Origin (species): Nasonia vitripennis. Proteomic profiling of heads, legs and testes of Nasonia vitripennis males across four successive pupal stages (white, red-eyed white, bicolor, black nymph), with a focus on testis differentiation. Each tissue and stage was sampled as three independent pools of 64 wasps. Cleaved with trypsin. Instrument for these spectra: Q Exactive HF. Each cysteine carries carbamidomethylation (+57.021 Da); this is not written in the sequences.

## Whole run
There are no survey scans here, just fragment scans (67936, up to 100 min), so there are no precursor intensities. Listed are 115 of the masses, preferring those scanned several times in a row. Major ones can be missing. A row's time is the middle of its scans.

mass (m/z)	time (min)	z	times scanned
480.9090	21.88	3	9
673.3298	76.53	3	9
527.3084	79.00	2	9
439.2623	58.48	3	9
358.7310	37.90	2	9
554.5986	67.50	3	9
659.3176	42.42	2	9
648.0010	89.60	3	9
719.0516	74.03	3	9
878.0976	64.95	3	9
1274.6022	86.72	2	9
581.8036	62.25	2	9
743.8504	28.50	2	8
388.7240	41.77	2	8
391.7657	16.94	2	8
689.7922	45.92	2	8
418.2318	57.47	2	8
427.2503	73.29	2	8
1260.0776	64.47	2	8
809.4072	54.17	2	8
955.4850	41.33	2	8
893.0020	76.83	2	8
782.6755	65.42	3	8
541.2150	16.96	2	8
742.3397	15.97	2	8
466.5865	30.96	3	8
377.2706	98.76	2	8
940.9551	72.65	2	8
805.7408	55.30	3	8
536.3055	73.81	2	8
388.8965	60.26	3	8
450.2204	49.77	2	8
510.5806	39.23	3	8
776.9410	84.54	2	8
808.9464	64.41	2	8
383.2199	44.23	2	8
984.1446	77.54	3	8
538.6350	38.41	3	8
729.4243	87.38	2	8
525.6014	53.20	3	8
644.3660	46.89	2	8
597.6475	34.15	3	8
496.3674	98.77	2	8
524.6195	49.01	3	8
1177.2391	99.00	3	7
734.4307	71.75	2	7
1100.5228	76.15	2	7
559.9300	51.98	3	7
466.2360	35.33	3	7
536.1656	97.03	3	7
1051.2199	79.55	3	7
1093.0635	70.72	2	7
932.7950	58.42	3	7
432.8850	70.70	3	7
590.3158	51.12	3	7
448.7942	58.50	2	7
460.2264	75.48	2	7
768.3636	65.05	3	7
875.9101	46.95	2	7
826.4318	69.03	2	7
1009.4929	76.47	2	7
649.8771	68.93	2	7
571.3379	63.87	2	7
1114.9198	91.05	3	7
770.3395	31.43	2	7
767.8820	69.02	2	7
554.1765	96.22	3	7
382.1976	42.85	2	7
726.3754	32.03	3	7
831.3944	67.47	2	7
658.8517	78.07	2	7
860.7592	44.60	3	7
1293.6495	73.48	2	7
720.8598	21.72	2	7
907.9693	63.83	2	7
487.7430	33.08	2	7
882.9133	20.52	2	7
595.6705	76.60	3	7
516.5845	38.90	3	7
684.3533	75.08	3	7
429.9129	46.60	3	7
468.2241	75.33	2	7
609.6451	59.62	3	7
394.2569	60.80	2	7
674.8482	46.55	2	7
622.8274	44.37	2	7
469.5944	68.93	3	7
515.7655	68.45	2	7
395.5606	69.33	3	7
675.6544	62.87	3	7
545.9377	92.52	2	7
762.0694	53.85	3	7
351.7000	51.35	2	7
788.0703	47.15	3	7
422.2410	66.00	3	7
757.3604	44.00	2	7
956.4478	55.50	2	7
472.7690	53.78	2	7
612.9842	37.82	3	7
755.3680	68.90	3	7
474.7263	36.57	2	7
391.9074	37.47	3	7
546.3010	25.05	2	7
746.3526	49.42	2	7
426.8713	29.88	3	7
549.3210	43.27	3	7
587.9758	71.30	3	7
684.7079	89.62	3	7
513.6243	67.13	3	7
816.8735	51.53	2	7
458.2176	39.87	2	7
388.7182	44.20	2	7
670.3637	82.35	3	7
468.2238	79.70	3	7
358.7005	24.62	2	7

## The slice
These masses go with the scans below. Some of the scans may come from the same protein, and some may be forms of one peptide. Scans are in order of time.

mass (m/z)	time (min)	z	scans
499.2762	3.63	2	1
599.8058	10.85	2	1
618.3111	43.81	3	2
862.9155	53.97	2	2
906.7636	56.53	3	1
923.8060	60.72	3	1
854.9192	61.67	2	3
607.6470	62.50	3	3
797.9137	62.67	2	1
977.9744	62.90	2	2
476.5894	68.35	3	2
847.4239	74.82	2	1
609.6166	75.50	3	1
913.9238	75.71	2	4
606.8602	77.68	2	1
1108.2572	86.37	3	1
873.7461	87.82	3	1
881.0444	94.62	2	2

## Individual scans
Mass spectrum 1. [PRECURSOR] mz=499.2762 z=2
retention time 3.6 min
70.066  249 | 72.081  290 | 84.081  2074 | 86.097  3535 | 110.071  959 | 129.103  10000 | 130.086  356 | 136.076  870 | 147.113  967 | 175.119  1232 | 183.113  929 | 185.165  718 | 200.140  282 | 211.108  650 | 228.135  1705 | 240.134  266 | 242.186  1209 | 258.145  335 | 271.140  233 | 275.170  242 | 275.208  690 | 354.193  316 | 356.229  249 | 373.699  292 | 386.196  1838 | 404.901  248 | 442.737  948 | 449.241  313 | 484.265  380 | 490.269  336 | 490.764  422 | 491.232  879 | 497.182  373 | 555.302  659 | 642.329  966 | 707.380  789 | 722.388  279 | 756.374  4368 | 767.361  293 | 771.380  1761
Top candidate: LKNSAATHR
Posterior probability: 80%
Alternatives: something unlisted - 20%
Annotation:
| m/z | ion |
|---|---|
| 84.081 | immonium K-NH3 |
| 86.097 | immonium L/I |
| 110.071 | immonium H |
| 175.119 | y1 |
| 242.186 | b2 |
| 356.229 | b3 |
| 442.737 | y8 2+ |
| 484.265 | y4 |
| 490.269 | prec-H2O 2+ |
| 490.764 | prec-NH3 2+ |
| 555.302 | y5 |
| 642.329 | y6 |
| 756.374 | y7 |

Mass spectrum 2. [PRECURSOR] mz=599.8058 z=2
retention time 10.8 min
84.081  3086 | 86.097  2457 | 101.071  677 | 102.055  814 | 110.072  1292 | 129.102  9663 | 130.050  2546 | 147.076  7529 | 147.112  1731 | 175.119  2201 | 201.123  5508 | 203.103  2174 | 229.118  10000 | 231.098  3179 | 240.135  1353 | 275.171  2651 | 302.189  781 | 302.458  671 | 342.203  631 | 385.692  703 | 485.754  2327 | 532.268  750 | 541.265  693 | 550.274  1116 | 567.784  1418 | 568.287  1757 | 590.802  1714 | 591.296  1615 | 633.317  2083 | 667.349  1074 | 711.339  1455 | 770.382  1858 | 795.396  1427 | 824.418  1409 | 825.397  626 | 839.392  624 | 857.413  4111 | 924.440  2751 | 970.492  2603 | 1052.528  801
Top candidate: VEISHTQEKQ
Posterior probability: 99%
Annotation:
| m/z | ion |
|---|---|
| 84.081 | immonium K-NH3 |
| 86.097 | immonium L/I |
| 101.071 | immonium Q |
| 102.055 | immonium E |
| 110.072 | immonium H |
| 130.050 | y1-NH3 |
| 147.076 | y1 |
| 201.123 | a2 |
| 229.118 | b2 |
| 275.171 | y2 |
| 342.203 | b3 |
| 385.692 | y6 2+ |
| 485.754 | y8 2+ |
| 532.268 | y4 |
| 541.265 | y9-H2O 2+ |
| 550.274 | y9 2+ |
| 590.802 | prec-H2O 2+ |
| 591.296 | prec-NH3 2+ |
| 633.317 | y5 |
| 667.349 | b6 |
| 770.382 | y6 |
| 795.396 | b7 |
| 839.392 | y7-H2O |
| 857.413 | y7 |
| 924.440 | b8 |
| 970.492 | y8 |
| 1052.528 | b9 |

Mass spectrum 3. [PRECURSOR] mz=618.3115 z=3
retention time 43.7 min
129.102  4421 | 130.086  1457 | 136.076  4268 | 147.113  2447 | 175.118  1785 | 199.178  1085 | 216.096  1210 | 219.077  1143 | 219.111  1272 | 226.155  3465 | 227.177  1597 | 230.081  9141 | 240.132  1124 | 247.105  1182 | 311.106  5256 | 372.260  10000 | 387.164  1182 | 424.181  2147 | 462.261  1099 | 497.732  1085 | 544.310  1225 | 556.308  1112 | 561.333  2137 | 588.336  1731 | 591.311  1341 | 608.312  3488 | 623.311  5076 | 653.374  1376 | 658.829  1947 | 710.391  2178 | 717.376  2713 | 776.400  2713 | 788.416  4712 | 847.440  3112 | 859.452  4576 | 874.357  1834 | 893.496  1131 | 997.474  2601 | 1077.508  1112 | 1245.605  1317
Top candidate: YM(+15.99)ILAPAAM(+15.99)AAETDPKK
Posterior probability: 99%
Annotation:
| m/z | ion |
|---|---|
| 129.102 | y1-H2O |
| 130.086 | y1-NH3 |
| 136.076 | immonium Y |
| 147.113 | y1 |
| 199.178 | internal IL-CO |
| 219.077 | internal AM(+15.99) |
| 226.155 | internal PK |
| 227.177 | internal IL |
| 247.105 | b2-CH4SO |
| 311.106 | b2 |
| 372.260 | y3 |
| 544.310 | b5-CH4SO |
| 588.336 | y5 |
| 591.311 | y12-CH4SO 2+ |
| 608.312 | b5 |
| 623.311 | y12 2+ |
| 658.829 | y13 2+ |
| 717.376 | y6 |
| 776.400 | b7 |
| 788.416 | y7 |
| 847.440 | b8 |
| 859.452 | y8 |
| 1245.605 | y12 |

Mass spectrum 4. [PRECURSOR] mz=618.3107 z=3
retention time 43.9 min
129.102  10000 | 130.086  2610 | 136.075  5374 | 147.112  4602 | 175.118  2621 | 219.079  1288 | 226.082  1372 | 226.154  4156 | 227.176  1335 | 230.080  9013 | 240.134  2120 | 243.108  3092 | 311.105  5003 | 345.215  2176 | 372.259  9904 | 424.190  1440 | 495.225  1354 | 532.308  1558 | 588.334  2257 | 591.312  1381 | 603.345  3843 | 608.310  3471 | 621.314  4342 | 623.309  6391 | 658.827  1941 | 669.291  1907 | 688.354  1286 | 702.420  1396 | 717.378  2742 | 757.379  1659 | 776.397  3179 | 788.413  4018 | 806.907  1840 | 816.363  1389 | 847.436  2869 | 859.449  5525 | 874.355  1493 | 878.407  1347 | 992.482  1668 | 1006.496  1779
Same precursor as scan 3 and at about the same time. Shared peaks include scan 3's y1, y3, y5, y6, y7, y8, y12 2+ and y13 2+.
Top candidate: YM(+15.99)ILAPAAM(+15.99)AAETDPKK
Posterior probability: 99%
Annotation:
| m/z | ion |
|---|---|
| 129.102 | y1-H2O |
| 130.086 | y1-NH3 |
| 136.075 | immonium Y |
| 147.112 | y1 |
| 219.079 | internal AM(+15.99) |
| 226.154 | internal PK |
| 227.176 | internal IL |
| 240.134 | internal APA |
| 311.105 | b2 |
| 372.259 | y3 |
| 424.190 | b3 |
| 588.334 | y5 |
| 591.312 | y12-CH4SO 2+ |
| 608.310 | b5 |
| 623.309 | y12 2+ |
| 658.827 | y13 2+ |
| 717.378 | y6 |
| 776.397 | b7 |
| 788.413 | y7 |
| 847.436 | b8 |
| 859.449 | y8 |

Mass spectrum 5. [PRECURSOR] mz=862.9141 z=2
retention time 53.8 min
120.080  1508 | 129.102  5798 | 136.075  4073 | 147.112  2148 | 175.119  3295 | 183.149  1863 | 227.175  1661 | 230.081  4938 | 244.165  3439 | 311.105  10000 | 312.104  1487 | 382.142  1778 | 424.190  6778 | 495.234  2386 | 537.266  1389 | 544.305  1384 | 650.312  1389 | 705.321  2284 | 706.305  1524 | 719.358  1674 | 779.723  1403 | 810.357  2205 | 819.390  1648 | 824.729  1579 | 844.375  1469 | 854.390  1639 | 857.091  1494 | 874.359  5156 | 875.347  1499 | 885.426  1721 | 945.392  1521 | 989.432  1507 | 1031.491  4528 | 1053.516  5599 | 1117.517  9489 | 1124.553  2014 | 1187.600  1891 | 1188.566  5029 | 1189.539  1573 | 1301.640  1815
Compared with scan 4, this peptide measures about 128.10 Da lighter. Recurring here: that scan's b2, b3 and y1. Moved by the same mass: that scan's y3 to 244.165 (y2 here).
Top candidate: YM(+15.99)ILAPAAM(+15.99)AAETDPK
Posterior probability: 90%
Annotation:
| m/z | ion |
|---|---|
| 129.102 | y1-H2O |
| 136.075 | immonium Y |
| 147.112 | y1 |
| 244.165 | y2 |
| 311.105 | b2 |
| 424.190 | b3 |
| 885.426 | y9-CH4SO |
| 1053.516 | y11-CH4SO |
| 1117.517 | y11 |
| 1124.553 | y12-CH4SO |
| 1301.640 | y13 |

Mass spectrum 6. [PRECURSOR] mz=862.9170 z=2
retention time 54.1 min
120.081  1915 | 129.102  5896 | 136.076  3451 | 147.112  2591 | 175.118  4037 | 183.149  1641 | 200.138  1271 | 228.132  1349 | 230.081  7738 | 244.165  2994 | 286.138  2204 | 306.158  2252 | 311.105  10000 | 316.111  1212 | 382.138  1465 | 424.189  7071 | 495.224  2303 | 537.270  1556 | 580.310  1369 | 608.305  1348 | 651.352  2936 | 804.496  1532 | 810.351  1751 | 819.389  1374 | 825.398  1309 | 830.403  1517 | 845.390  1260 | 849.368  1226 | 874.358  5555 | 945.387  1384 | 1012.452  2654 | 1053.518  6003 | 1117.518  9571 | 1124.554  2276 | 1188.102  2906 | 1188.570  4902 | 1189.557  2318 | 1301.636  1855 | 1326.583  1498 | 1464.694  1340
The same precursor as scan 5 and at about the same time. Recurring here: that scan's b2, b3, y1, y2, y11 and y13.
Top candidate: YM(+15.99)ILAPAAM(+15.99)AAETDPK
Posterior probability: 90%
Annotation:
| m/z | ion |
|---|---|
| 129.102 | y1-H2O |
| 136.076 | immonium Y |
| 147.112 | y1 |
| 244.165 | y2 |
| 311.105 | b2 |
| 424.189 | b3 |
| 537.270 | b4 |
| 608.305 | b5 |
| 1053.518 | y11-CH4SO |
| 1117.518 | y11 |
| 1124.554 | y12-CH4SO |
| 1301.636 | y13 |

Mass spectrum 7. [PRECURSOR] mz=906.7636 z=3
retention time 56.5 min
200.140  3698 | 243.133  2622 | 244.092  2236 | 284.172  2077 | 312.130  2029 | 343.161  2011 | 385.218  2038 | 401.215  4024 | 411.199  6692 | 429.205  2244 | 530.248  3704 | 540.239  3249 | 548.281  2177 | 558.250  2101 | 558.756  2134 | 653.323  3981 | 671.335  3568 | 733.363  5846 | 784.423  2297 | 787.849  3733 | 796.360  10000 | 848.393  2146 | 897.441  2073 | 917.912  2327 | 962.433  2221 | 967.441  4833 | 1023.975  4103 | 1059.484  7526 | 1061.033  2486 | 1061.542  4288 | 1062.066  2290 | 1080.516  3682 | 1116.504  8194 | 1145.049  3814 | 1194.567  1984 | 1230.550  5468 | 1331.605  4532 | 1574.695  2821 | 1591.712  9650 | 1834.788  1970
Top candidate: GAGSGVEIIVNEPYTNGPGGDGQYTHK isolated at M+1
Posterior probability: 99%
Annotation:
| m/z | ion |
|---|---|
| 243.133 | internal EI |
| 244.092 | internal NE |
| 284.172 | y2 |
| 312.130 | b5-H2O |
| 343.161 | internal VNE |
| 385.218 | y3 |
| 401.215 | a6 |
| 411.199 | b6-H2O |
| 429.205 | b6 |
| 530.248 | y10 2+ |
| 540.239 | b7-H2O |
| 548.281 | y4 |
| 558.250 | b7 |
| 558.756 | y11 2+ |
| 653.323 | b8-H2O |
| 671.335 | b8 |
| 733.363 | y6 |
| 784.423 | b9 |
| 787.849 | y15-NH3 2+ |
| 796.360 | y15 2+ |
| 848.393 | y7 |
| 917.912 | y17 2+ |
| 962.433 | y9 |
| 967.441 | y18 2+ |
| 1023.975 | y19 2+ |
| 1059.484 | y10 |
| 1080.516 | y20 2+ |
| 1116.504 | y11 |
| 1145.049 | y21 2+ |
| 1194.567 | y22 2+ |
| 1230.550 | y12 |
| 1331.605 | y13 |
| 1574.695 | y15-NH3 |
| 1591.712 | y15 |
| 1834.788 | y17 |

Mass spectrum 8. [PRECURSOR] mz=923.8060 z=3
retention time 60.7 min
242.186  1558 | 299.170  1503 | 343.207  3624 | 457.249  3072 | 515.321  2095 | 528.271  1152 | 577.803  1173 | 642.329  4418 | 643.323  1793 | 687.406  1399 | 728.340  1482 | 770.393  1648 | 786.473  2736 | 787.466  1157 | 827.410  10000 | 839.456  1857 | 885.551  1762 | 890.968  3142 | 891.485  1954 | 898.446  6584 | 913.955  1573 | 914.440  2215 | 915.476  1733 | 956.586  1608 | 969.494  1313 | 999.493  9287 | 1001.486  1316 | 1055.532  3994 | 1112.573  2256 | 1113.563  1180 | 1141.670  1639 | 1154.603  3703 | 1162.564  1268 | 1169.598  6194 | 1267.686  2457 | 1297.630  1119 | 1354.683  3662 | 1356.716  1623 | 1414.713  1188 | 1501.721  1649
Top candidate: no confident match

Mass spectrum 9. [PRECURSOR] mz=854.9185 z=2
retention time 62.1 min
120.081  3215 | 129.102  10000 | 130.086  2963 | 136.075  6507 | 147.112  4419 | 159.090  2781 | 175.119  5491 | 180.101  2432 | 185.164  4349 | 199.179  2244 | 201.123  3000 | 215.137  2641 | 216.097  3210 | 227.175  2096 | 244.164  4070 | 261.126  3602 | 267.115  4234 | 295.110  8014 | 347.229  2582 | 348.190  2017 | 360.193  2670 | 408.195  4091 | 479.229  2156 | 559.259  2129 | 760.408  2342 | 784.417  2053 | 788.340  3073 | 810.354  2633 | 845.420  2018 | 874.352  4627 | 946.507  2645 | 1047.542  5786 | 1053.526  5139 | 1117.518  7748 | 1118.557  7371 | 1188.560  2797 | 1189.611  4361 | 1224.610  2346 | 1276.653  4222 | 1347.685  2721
Against scan 5, this peptide measures about 15.99 Da lighter. Shared peaks include that scan's y1, y2 and y11. Moved by the same mass: scan 5's b2 to 295.110, b3 to 408.195.
Top candidate: YMILAPAAM(+15.99)AAETDPK
Posterior probability: 90%
Annotation:
| m/z | ion |
|---|---|
| 129.102 | y1-H2O |
| 130.086 | y1-NH3 |
| 136.075 | immonium Y |
| 147.112 | y1 |
| 244.164 | y2 |
| 267.115 | a2 |
| 295.110 | b2 |
| 408.195 | b3 |
| 559.259 | y11 2+ |
| 760.408 | b7 |
| 1053.526 | y11-CH4SO |
| 1117.518 | y11 |
| 1188.560 | y12 |

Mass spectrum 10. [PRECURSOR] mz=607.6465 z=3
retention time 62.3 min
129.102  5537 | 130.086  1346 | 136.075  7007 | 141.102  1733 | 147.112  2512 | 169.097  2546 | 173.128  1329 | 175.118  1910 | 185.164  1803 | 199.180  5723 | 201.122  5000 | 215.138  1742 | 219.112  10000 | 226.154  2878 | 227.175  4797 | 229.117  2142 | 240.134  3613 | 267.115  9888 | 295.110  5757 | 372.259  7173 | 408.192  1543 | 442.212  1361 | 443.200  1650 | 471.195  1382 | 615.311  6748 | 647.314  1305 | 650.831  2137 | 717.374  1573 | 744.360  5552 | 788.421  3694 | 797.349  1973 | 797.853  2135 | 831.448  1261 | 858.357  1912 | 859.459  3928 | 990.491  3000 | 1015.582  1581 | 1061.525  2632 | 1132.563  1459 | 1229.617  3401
Relative to scan 4, this peptide measures about 31.99 Da lighter. Recurring here: scan 4's y1, y3 and y6.
Top candidate: YMILAPAAMAAETDPKK
Posterior probability: 99%
Annotation:
| m/z | ion |
|---|---|
| 129.102 | y1-H2O |
| 130.086 | y1-NH3 |
| 136.075 | immonium Y |
| 141.102 | internal AP-CO |
| 147.112 | y1 |
| 169.097 | internal AP |
| 199.180 | internal IL-CO |
| 226.154 | internal PK |
| 227.175 | internal IL |
| 240.134 | internal APA |
| 267.115 | a2 |
| 295.110 | b2 |
| 372.259 | y3 |
| 408.192 | b3 |
| 442.212 | internal PAAMA |
| 615.311 | y12 2+ |
| 650.831 | y13 2+ |
| 717.374 | y6 |
| 831.448 | b8 |
| 990.491 | y9 |
| 1061.525 | y10 |
| 1132.563 | y11 |
| 1229.617 | y12 |

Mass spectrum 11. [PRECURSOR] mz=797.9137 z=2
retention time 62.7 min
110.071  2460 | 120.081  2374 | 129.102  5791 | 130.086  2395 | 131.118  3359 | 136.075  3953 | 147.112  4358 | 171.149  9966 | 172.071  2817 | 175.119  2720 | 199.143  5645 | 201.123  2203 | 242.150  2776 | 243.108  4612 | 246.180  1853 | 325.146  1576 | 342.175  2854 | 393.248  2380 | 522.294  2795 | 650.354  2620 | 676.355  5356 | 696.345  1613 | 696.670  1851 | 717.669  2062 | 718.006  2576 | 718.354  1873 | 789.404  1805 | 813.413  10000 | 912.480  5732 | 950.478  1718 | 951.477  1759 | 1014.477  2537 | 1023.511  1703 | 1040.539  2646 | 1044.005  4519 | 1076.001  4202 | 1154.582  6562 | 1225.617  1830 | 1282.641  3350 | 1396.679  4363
Top candidate: VVNGANQVYQEFVK
Posterior probability: 99%
Annotation:
| m/z | ion |
|---|---|
| 120.081 | immonium F |
| 129.102 | y1-H2O |
| 130.086 | y1-NH3 |
| 136.075 | immonium Y |
| 147.112 | y1 |
| 171.149 | a2 |
| 172.071 | internal NG |
| 199.143 | b2 |
| 243.108 | internal NQ |
| 246.180 | y2 |
| 342.175 | internal NQV |
| 393.248 | y3 |
| 522.294 | y4 |
| 650.354 | y5 |
| 789.404 | prec-NH3 2+ |
| 813.413 | y6 |
| 912.480 | y7 |
| 1023.511 | y8-NH3 |
| 1040.539 | y8 |
| 1154.582 | y9 |
| 1225.617 | y10 |
| 1282.641 | y11 |
| 1396.679 | y12 |

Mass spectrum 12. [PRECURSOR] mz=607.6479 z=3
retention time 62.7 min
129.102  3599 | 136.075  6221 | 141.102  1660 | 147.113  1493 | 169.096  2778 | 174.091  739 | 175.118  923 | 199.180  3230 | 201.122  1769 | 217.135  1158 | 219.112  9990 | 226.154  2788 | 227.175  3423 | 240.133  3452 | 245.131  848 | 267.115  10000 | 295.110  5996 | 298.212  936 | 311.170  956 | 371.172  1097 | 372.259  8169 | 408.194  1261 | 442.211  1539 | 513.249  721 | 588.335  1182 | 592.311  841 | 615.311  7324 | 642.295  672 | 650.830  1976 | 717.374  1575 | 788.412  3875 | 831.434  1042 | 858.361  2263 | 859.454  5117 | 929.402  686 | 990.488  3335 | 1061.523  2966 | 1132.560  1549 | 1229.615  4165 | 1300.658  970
Same precursor as scan 10 and at about the same time. Shared peaks include scan 10's y3, y6, y9, y10, y11, y12, y12 2+ and y13 2+.
Top candidate: YMILAPAAMAAETDPKK
Posterior probability: 99%
Annotation:
| m/z | ion |
|---|---|
| 129.102 | y1-H2O |
| 136.075 | immonium Y |
| 141.102 | internal AP-CO |
| 147.113 | y1 |
| 169.096 | internal AP |
| 199.180 | internal IL-CO |
| 217.135 | internal MI-CO |
| 226.154 | internal PK |
| 227.175 | internal IL |
| 240.133 | internal APA |
| 245.131 | internal MI |
| 267.115 | a2 |
| 295.110 | b2 |
| 298.212 | internal ILA |
| 311.170 | internal APAA |
| 371.172 | internal PAAM |
| 372.259 | y3 |
| 408.194 | b3 |
| 442.211 | internal PAAMA |
| 513.249 | internal PAAMAA |
| 588.335 | y5 |
| 592.311 | b5 |
| 615.311 | y12 2+ |
| 650.830 | y13 2+ |
| 717.374 | y6 |
| 788.412 | y7 |
| 831.434 | b8 |
| 859.454 | y8 |
| 990.488 | y9 |
| 1061.523 | y10 |
| 1132.560 | y11 |
| 1229.615 | y12 |
| 1300.658 | y13 |

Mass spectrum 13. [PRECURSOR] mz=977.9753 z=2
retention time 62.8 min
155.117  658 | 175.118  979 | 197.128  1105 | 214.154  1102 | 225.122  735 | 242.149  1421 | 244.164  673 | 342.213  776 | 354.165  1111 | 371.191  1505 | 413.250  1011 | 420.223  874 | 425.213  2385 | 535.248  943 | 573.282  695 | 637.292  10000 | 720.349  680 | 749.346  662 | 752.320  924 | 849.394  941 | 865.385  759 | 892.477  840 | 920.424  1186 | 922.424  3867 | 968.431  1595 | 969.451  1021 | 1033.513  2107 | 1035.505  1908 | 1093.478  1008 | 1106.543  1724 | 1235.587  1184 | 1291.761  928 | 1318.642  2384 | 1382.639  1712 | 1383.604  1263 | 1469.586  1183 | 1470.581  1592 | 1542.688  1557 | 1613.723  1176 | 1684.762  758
Top candidate: KAAAACFEAIGLDPDSYR
Posterior probability: 90%
Annotation:
| m/z | ion |
|---|---|
| 175.118 | y1 |
| 342.213 | b4 |
| 413.250 | b5 |
| 425.213 | y3 |
| 573.282 | b6 |
| 637.292 | y5 |
| 720.349 | b7 |
| 752.320 | y6 |
| 849.394 | b8 |
| 920.424 | b9 |
| 922.424 | y8 |
| 969.451 | prec-NH3 2+ |
| 1033.513 | b10 |
| 1035.505 | y9 |
| 1106.543 | y10 |
| 1235.587 | y11 |
| 1318.642 | b13 |
| 1542.688 | y13 |
| 1613.723 | y14 |
| 1684.762 | y15 |
Likely also present: QLELSCETQDDVDSWK (2+), giving b2 242.149, b3 371.191, y3 420.223, y4 535.248, y6 749.346, y9 1093.478, y12 1469.586

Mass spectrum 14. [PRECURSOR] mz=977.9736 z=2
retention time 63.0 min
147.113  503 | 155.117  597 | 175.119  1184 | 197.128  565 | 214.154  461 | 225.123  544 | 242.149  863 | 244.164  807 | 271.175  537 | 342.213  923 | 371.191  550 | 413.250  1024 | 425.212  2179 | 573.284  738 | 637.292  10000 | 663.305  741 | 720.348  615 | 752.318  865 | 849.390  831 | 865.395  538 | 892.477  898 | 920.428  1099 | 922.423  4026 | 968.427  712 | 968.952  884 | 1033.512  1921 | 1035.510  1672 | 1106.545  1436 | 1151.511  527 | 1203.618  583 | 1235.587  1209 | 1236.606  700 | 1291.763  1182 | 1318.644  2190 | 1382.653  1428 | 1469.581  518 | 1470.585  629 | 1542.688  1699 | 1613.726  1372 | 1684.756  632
Same precursor as scan 13 and at about the same time. Shared peaks include scan 13's y6, y8, y9, y10, y11, y13, y14 and y15.
Top candidate: KAAAACFEAIGLDPDSYR
Posterior probability: 99%
Annotation:
| m/z | ion |
|---|---|
| 175.119 | y1 |
| 242.149 | internal AIG |
| 271.175 | b3 |
| 342.213 | b4 |
| 371.191 | internal EAIG |
| 413.250 | b5 |
| 425.212 | y3 |
| 573.284 | b6 |
| 637.292 | y5 |
| 720.348 | b7 |
| 752.318 | y6 |
| 849.390 | b8 |
| 865.395 | y7 |
| 920.428 | b9 |
| 922.423 | y8 |
| 1033.512 | b10 |
| 1035.510 | y9 |
| 1106.545 | y10 |
| 1203.618 | b12 |
| 1235.587 | y11 |
| 1318.644 | b13 |
| 1382.653 | y12 |
| 1542.688 | y13 |
| 1613.726 | y14 |
| 1684.756 | y15 |

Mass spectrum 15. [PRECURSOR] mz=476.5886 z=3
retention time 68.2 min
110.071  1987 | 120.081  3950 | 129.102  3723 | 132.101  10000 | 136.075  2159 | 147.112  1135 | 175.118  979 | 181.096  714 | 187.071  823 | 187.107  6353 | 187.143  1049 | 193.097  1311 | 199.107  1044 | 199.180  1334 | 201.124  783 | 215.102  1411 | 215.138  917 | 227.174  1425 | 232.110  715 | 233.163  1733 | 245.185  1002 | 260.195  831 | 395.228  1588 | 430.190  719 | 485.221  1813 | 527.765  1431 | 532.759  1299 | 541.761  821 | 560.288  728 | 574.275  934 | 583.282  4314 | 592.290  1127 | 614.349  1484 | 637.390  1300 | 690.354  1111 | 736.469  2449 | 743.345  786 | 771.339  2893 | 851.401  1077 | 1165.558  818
Top candidate: ADKDGFHPTITLL
Posterior probability: 99%
Annotation:
| m/z | ion |
|---|---|
| 110.071 | immonium H |
| 120.081 | immonium F |
| 132.101 | y1 |
| 181.096 | internal PT-H2O |
| 187.071 | b2 |
| 187.143 | internal TI-CO |
| 199.107 | internal PT |
| 215.138 | internal TI |
| 227.174 | y2-H2O |
| 245.185 | y2 |
| 430.190 | b4 |
| 485.221 | b9 2+ |
| 532.759 | b10-H2O 2+ |
| 541.761 | b10 2+ |
| 583.282 | b11-H2O 2+ |
| 592.290 | b11 2+ |
| 743.345 | a7 |
| 771.339 | b7 |
| 1165.558 | b11-H2O |

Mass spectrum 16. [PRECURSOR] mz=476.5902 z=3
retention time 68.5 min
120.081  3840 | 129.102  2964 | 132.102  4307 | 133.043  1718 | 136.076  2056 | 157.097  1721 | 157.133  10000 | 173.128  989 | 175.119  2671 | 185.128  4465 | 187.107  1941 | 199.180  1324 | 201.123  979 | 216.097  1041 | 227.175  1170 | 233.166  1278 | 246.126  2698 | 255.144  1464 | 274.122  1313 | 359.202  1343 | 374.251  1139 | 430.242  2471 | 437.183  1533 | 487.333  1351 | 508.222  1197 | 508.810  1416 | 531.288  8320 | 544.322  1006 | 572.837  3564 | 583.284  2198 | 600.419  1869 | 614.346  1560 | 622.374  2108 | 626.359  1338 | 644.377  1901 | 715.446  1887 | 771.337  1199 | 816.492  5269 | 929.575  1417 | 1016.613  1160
Top candidate: ADKDGFHPTITLL
Posterior probability: 60%
Alternatives: something unlisted - 40%
Annotation:
| m/z | ion |
|---|---|
| 120.081 | immonium F |
| 132.102 | y1 |
| 227.175 | y2-H2O |
| 583.284 | b11-H2O 2+ |
| 771.337 | b7 |
Likely also present: AIVGASLTDILAKR (3+), giving y1 175.119, b2 185.128, y3 374.251, y4 487.333, y5 600.419, y6 715.446, y7 816.492, y8 929.575, y9 1016.613

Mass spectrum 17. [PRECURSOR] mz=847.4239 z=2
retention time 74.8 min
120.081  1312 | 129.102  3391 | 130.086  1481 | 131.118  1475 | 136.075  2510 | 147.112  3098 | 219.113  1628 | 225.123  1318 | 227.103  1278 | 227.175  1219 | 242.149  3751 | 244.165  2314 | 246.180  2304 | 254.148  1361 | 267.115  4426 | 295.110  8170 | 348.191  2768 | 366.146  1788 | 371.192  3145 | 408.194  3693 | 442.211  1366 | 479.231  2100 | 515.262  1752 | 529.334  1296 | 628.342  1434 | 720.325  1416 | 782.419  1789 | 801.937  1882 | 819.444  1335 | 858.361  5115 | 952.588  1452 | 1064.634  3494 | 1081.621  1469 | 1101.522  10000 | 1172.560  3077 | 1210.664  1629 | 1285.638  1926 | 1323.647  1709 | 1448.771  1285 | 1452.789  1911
Top candidate: YMILAPAAMAAETDPK isolated at M+1
Posterior probability: 90%
Annotation:
| m/z | ion |
|---|---|
| 129.102 | y1-H2O |
| 130.086 | y1-NH3 |
| 136.075 | immonium Y |
| 147.112 | y1 |
| 227.175 | internal IL |
| 244.165 | y2 |
| 267.115 | a2 |
| 295.110 | b2 |
| 408.194 | b3 |
| 442.211 | internal PAAMA |
| 1101.522 | y11 |
| 1172.560 | y12 |
| 1285.638 | y13 |

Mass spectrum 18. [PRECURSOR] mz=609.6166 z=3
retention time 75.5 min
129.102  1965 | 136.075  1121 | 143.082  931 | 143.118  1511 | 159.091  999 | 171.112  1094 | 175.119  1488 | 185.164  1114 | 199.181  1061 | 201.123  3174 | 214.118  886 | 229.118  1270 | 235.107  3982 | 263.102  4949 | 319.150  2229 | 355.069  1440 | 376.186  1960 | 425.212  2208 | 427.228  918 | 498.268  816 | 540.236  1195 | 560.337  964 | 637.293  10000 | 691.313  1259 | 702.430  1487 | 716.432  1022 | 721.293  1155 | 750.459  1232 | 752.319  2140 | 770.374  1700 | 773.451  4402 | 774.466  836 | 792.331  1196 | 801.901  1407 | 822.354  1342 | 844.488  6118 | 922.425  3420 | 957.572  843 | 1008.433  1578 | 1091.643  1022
Relative to scan 14, the neutral mass is about 128.10 Da lighter. The peaks in common include scan 14's y1, y3, y5, y6 and y8. Shifted by that mass: scan 14's b8 to 721.293 (b7 here), b9 to 792.331 (b8 here).
Top candidate: AAAACFEAIGLDPDSYR
Posterior probability: 99%
Annotation:
| m/z | ion |
|---|---|
| 136.075 | immonium Y |
| 143.082 | b2 |
| 175.119 | y1 |
| 214.118 | b3 |
| 319.150 | y5 2+ |
| 425.212 | y3 |
| 540.236 | y4 |
| 637.293 | y5 |
| 721.293 | b7 |
| 752.319 | y6 |
| 792.331 | b8 |
| 922.425 | y8 |
Likely also present: DFIAGGVAAAISK (2+), giving b2 263.102, b3 376.186, y6 560.337, y8 716.432, y9 773.451, y10 844.488, y11 957.572

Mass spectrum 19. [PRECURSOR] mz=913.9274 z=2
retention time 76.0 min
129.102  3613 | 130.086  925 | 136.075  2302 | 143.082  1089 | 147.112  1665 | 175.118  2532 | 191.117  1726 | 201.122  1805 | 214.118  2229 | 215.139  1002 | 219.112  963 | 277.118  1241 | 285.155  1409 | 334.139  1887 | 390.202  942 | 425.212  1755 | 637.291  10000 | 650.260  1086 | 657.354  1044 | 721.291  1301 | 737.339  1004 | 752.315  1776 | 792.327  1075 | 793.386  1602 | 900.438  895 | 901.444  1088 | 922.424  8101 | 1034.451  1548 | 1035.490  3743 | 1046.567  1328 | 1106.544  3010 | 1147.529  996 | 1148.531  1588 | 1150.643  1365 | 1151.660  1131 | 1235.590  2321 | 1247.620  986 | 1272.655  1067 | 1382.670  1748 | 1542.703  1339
Same neutral mass as scan 18, at another charge. Shared peaks include that scan's b3, b7, b8, y1, y3, y5, y6 and y8.
Top candidate: AAAACFEAIGLDPDSYR
Posterior probability: 90%
Annotation:
| m/z | ion |
|---|---|
| 136.075 | immonium Y |
| 143.082 | b2 |
| 175.118 | y1 |
| 214.118 | b3 |
| 277.118 | internal FE |
| 285.155 | b4 |
| 425.212 | y3 |
| 637.291 | y5 |
| 721.291 | b7 |
| 752.315 | y6 |
| 792.327 | b8 |
| 922.424 | y8 |
| 1035.490 | y9 |
| 1106.544 | y10 |
| 1235.590 | y11 |
| 1382.670 | y12 |
| 1542.703 | y13 |

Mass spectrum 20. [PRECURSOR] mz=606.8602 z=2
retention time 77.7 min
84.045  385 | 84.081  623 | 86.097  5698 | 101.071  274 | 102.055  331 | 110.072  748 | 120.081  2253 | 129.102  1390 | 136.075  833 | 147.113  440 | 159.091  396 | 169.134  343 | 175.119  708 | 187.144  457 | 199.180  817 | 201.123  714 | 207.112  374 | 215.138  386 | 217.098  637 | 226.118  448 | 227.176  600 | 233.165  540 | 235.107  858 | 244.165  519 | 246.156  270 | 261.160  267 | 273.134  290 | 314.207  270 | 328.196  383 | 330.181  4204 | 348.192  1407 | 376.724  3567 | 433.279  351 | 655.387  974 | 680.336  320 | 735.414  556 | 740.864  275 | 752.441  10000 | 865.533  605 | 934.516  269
Top candidate: FSLLPPVNVAR
Posterior probability: 99%
Annotation:
| m/z | ion |
|---|---|
| 86.097 | immonium L/I |
| 120.081 | immonium F |
| 175.119 | y1 |
| 199.180 | internal LL-CO |
| 201.123 | internal SL |
| 207.112 | a2 |
| 217.098 | b2-H2O |
| 227.176 | internal LL |
| 235.107 | b2 |
| 246.156 | y2 |
| 314.207 | internal SLL |
| 328.196 | y6 2+ |
| 330.181 | b3-H2O |
| 348.192 | b3 |
| 376.724 | y7 2+ |
| 655.387 | b6 |
| 735.414 | y7-NH3 |
| 752.441 | y7 |
| 865.533 | y8 |

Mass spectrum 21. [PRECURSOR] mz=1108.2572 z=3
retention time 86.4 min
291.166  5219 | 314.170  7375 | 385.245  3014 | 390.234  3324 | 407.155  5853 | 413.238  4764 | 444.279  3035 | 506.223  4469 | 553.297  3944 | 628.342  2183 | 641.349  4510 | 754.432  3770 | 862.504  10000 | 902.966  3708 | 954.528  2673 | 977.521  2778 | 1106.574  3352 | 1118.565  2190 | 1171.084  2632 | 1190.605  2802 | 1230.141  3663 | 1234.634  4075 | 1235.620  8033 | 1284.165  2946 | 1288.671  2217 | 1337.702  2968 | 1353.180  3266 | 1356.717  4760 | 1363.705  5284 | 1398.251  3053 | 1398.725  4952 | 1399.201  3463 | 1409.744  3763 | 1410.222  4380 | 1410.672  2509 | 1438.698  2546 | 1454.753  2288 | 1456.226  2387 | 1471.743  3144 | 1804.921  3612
Top candidate: VVDVIDIVKDQLTGADYIKEEDPVLYVSGK isolated at M+2
Posterior probability: 90%
Annotation:
| m/z | ion |
|---|---|
| 291.166 | y3 |
| 314.170 | b3 |
| 385.245 | a4 |
| 390.234 | y4 |
| 407.155 | internal GADY |
| 413.238 | b4 |
| 553.297 | y5 |
| 641.349 | b6 |
| 754.432 | b7 |
| 862.504 | y8 |
| 977.521 | y9 |
| 1106.574 | y10 |
| 1230.141 | b22 2+ |
| 1234.634 | y22 2+ |
| 1235.620 | y11 |
| 1284.165 | y23 2+ |
| 1363.705 | y12 |
| 1454.753 | y26 2+ |

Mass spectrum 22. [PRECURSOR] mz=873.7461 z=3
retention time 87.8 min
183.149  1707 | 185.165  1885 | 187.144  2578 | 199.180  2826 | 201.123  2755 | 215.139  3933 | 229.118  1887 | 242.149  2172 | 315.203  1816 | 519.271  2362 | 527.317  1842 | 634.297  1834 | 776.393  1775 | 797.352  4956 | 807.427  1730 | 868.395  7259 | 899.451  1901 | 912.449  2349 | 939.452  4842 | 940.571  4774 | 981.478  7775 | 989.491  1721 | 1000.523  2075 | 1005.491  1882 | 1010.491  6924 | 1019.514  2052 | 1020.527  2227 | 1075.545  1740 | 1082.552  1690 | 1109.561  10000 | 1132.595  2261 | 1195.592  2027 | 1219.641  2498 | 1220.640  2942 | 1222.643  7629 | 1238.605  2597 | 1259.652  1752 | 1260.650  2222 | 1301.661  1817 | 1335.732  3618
Top candidate: GFNGQVCFIGDSVGSILAYDALCR
Posterior probability: 90%
Annotation:
| m/z | ion |
|---|---|
| 519.271 | y4 |
| 634.297 | y5 |
| 797.352 | y6 |
| 868.395 | y7 |
| 981.478 | y8 |
| 1238.605 | y11 |

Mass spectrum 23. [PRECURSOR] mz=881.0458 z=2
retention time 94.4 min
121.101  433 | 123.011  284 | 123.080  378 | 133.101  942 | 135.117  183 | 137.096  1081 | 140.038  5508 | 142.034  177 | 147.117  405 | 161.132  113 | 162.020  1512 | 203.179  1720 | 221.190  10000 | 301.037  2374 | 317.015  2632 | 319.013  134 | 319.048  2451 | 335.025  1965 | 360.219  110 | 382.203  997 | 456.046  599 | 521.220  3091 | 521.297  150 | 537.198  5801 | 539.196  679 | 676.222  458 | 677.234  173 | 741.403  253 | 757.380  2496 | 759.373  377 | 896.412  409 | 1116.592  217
Top candidate: none found

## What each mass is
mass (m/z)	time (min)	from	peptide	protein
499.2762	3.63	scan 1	LKNSAATHR (uncertain)	DDHD domain-containing protein (A0A7M7IPE1), if the peptide is right
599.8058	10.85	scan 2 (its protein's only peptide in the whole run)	VEISHTQEKQ	ATP synthase-coupling factor 6, mitochondrial (A0A7M6UVT3) (rests on one peptide)
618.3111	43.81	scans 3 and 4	YM(+15.99)ILAPAAM(+15.99)AAETDPKK	Myosin heavy chain, muscle (A0A7M7PYV6)
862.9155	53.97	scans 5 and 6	YM(+15.99)ILAPAAM(+15.99)AAETDPK	Myosin heavy chain, muscle (A0A7M7PYV6)
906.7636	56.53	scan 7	GAGSGVEIIVNEPYTNGPGGDGQYTHK isolated at M+1	DDHD domain-containing protein (A0A7M7IPE1)
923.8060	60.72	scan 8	no label	-
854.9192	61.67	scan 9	YMILAPAAM(+15.99)AAETDPK	Myosin heavy chain, muscle (A0A7M7PYV6)
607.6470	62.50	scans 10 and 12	YMILAPAAMAAETDPKK	Myosin heavy chain, muscle (A0A7M7PYV6)
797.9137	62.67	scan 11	VVNGANQVYQEFVK	DDHD domain-containing protein (A0A7M7IPE1)
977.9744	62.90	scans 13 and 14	KAAAACFEAIGLDPDSYR	Myosin heavy chain, muscle (A0A7M7PYV6)
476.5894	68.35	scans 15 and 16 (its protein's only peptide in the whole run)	ADKDGFHPTITLL	Uncharacterized protein (A0A7M6UGK5) (rests on one peptide)
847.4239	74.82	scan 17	YMILAPAAMAAETDPK isolated at M+1	Myosin heavy chain, muscle (A0A7M7PYV6)
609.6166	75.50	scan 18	AAAACFEAIGLDPDSYR	Myosin heavy chain, muscle (A0A7M7PYV6)
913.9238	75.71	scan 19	AAAACFEAIGLDPDSYR	Myosin heavy chain, muscle (A0A7M7PYV6)
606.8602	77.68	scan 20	FSLLPPVNVAR	DDHD domain-containing protein (A0A7M7IPE1)
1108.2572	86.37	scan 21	VVDVIDIVKDQLTGADYIKEEDPVLYVSGK isolated at M+2	DDHD domain-containing protein (A0A7M7IPE1)
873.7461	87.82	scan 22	GFNGQVCFIGDSVGSILAYDALCR	DDHD domain-containing protein (A0A7M7IPE1)
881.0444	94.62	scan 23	no label	-

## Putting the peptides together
- Scans 3, 4, 5, 6, 9, 10, 12, 13, 14, 17, 18 and 19: 4 peptides of Myosin heavy chain, muscle (A0A7M7PYV6). These scans cover residues 725-758 of its 1964 residues.
- Scans 7, 11, 20, 21 and 22: 5 peptides of DDHD domain-containing protein (A0A7M7IPE1). These scans cover residues 35-61, 137-166, 622-635, 641-664 and 784-794 of its 1291 residues. Scan 1 may belong here too.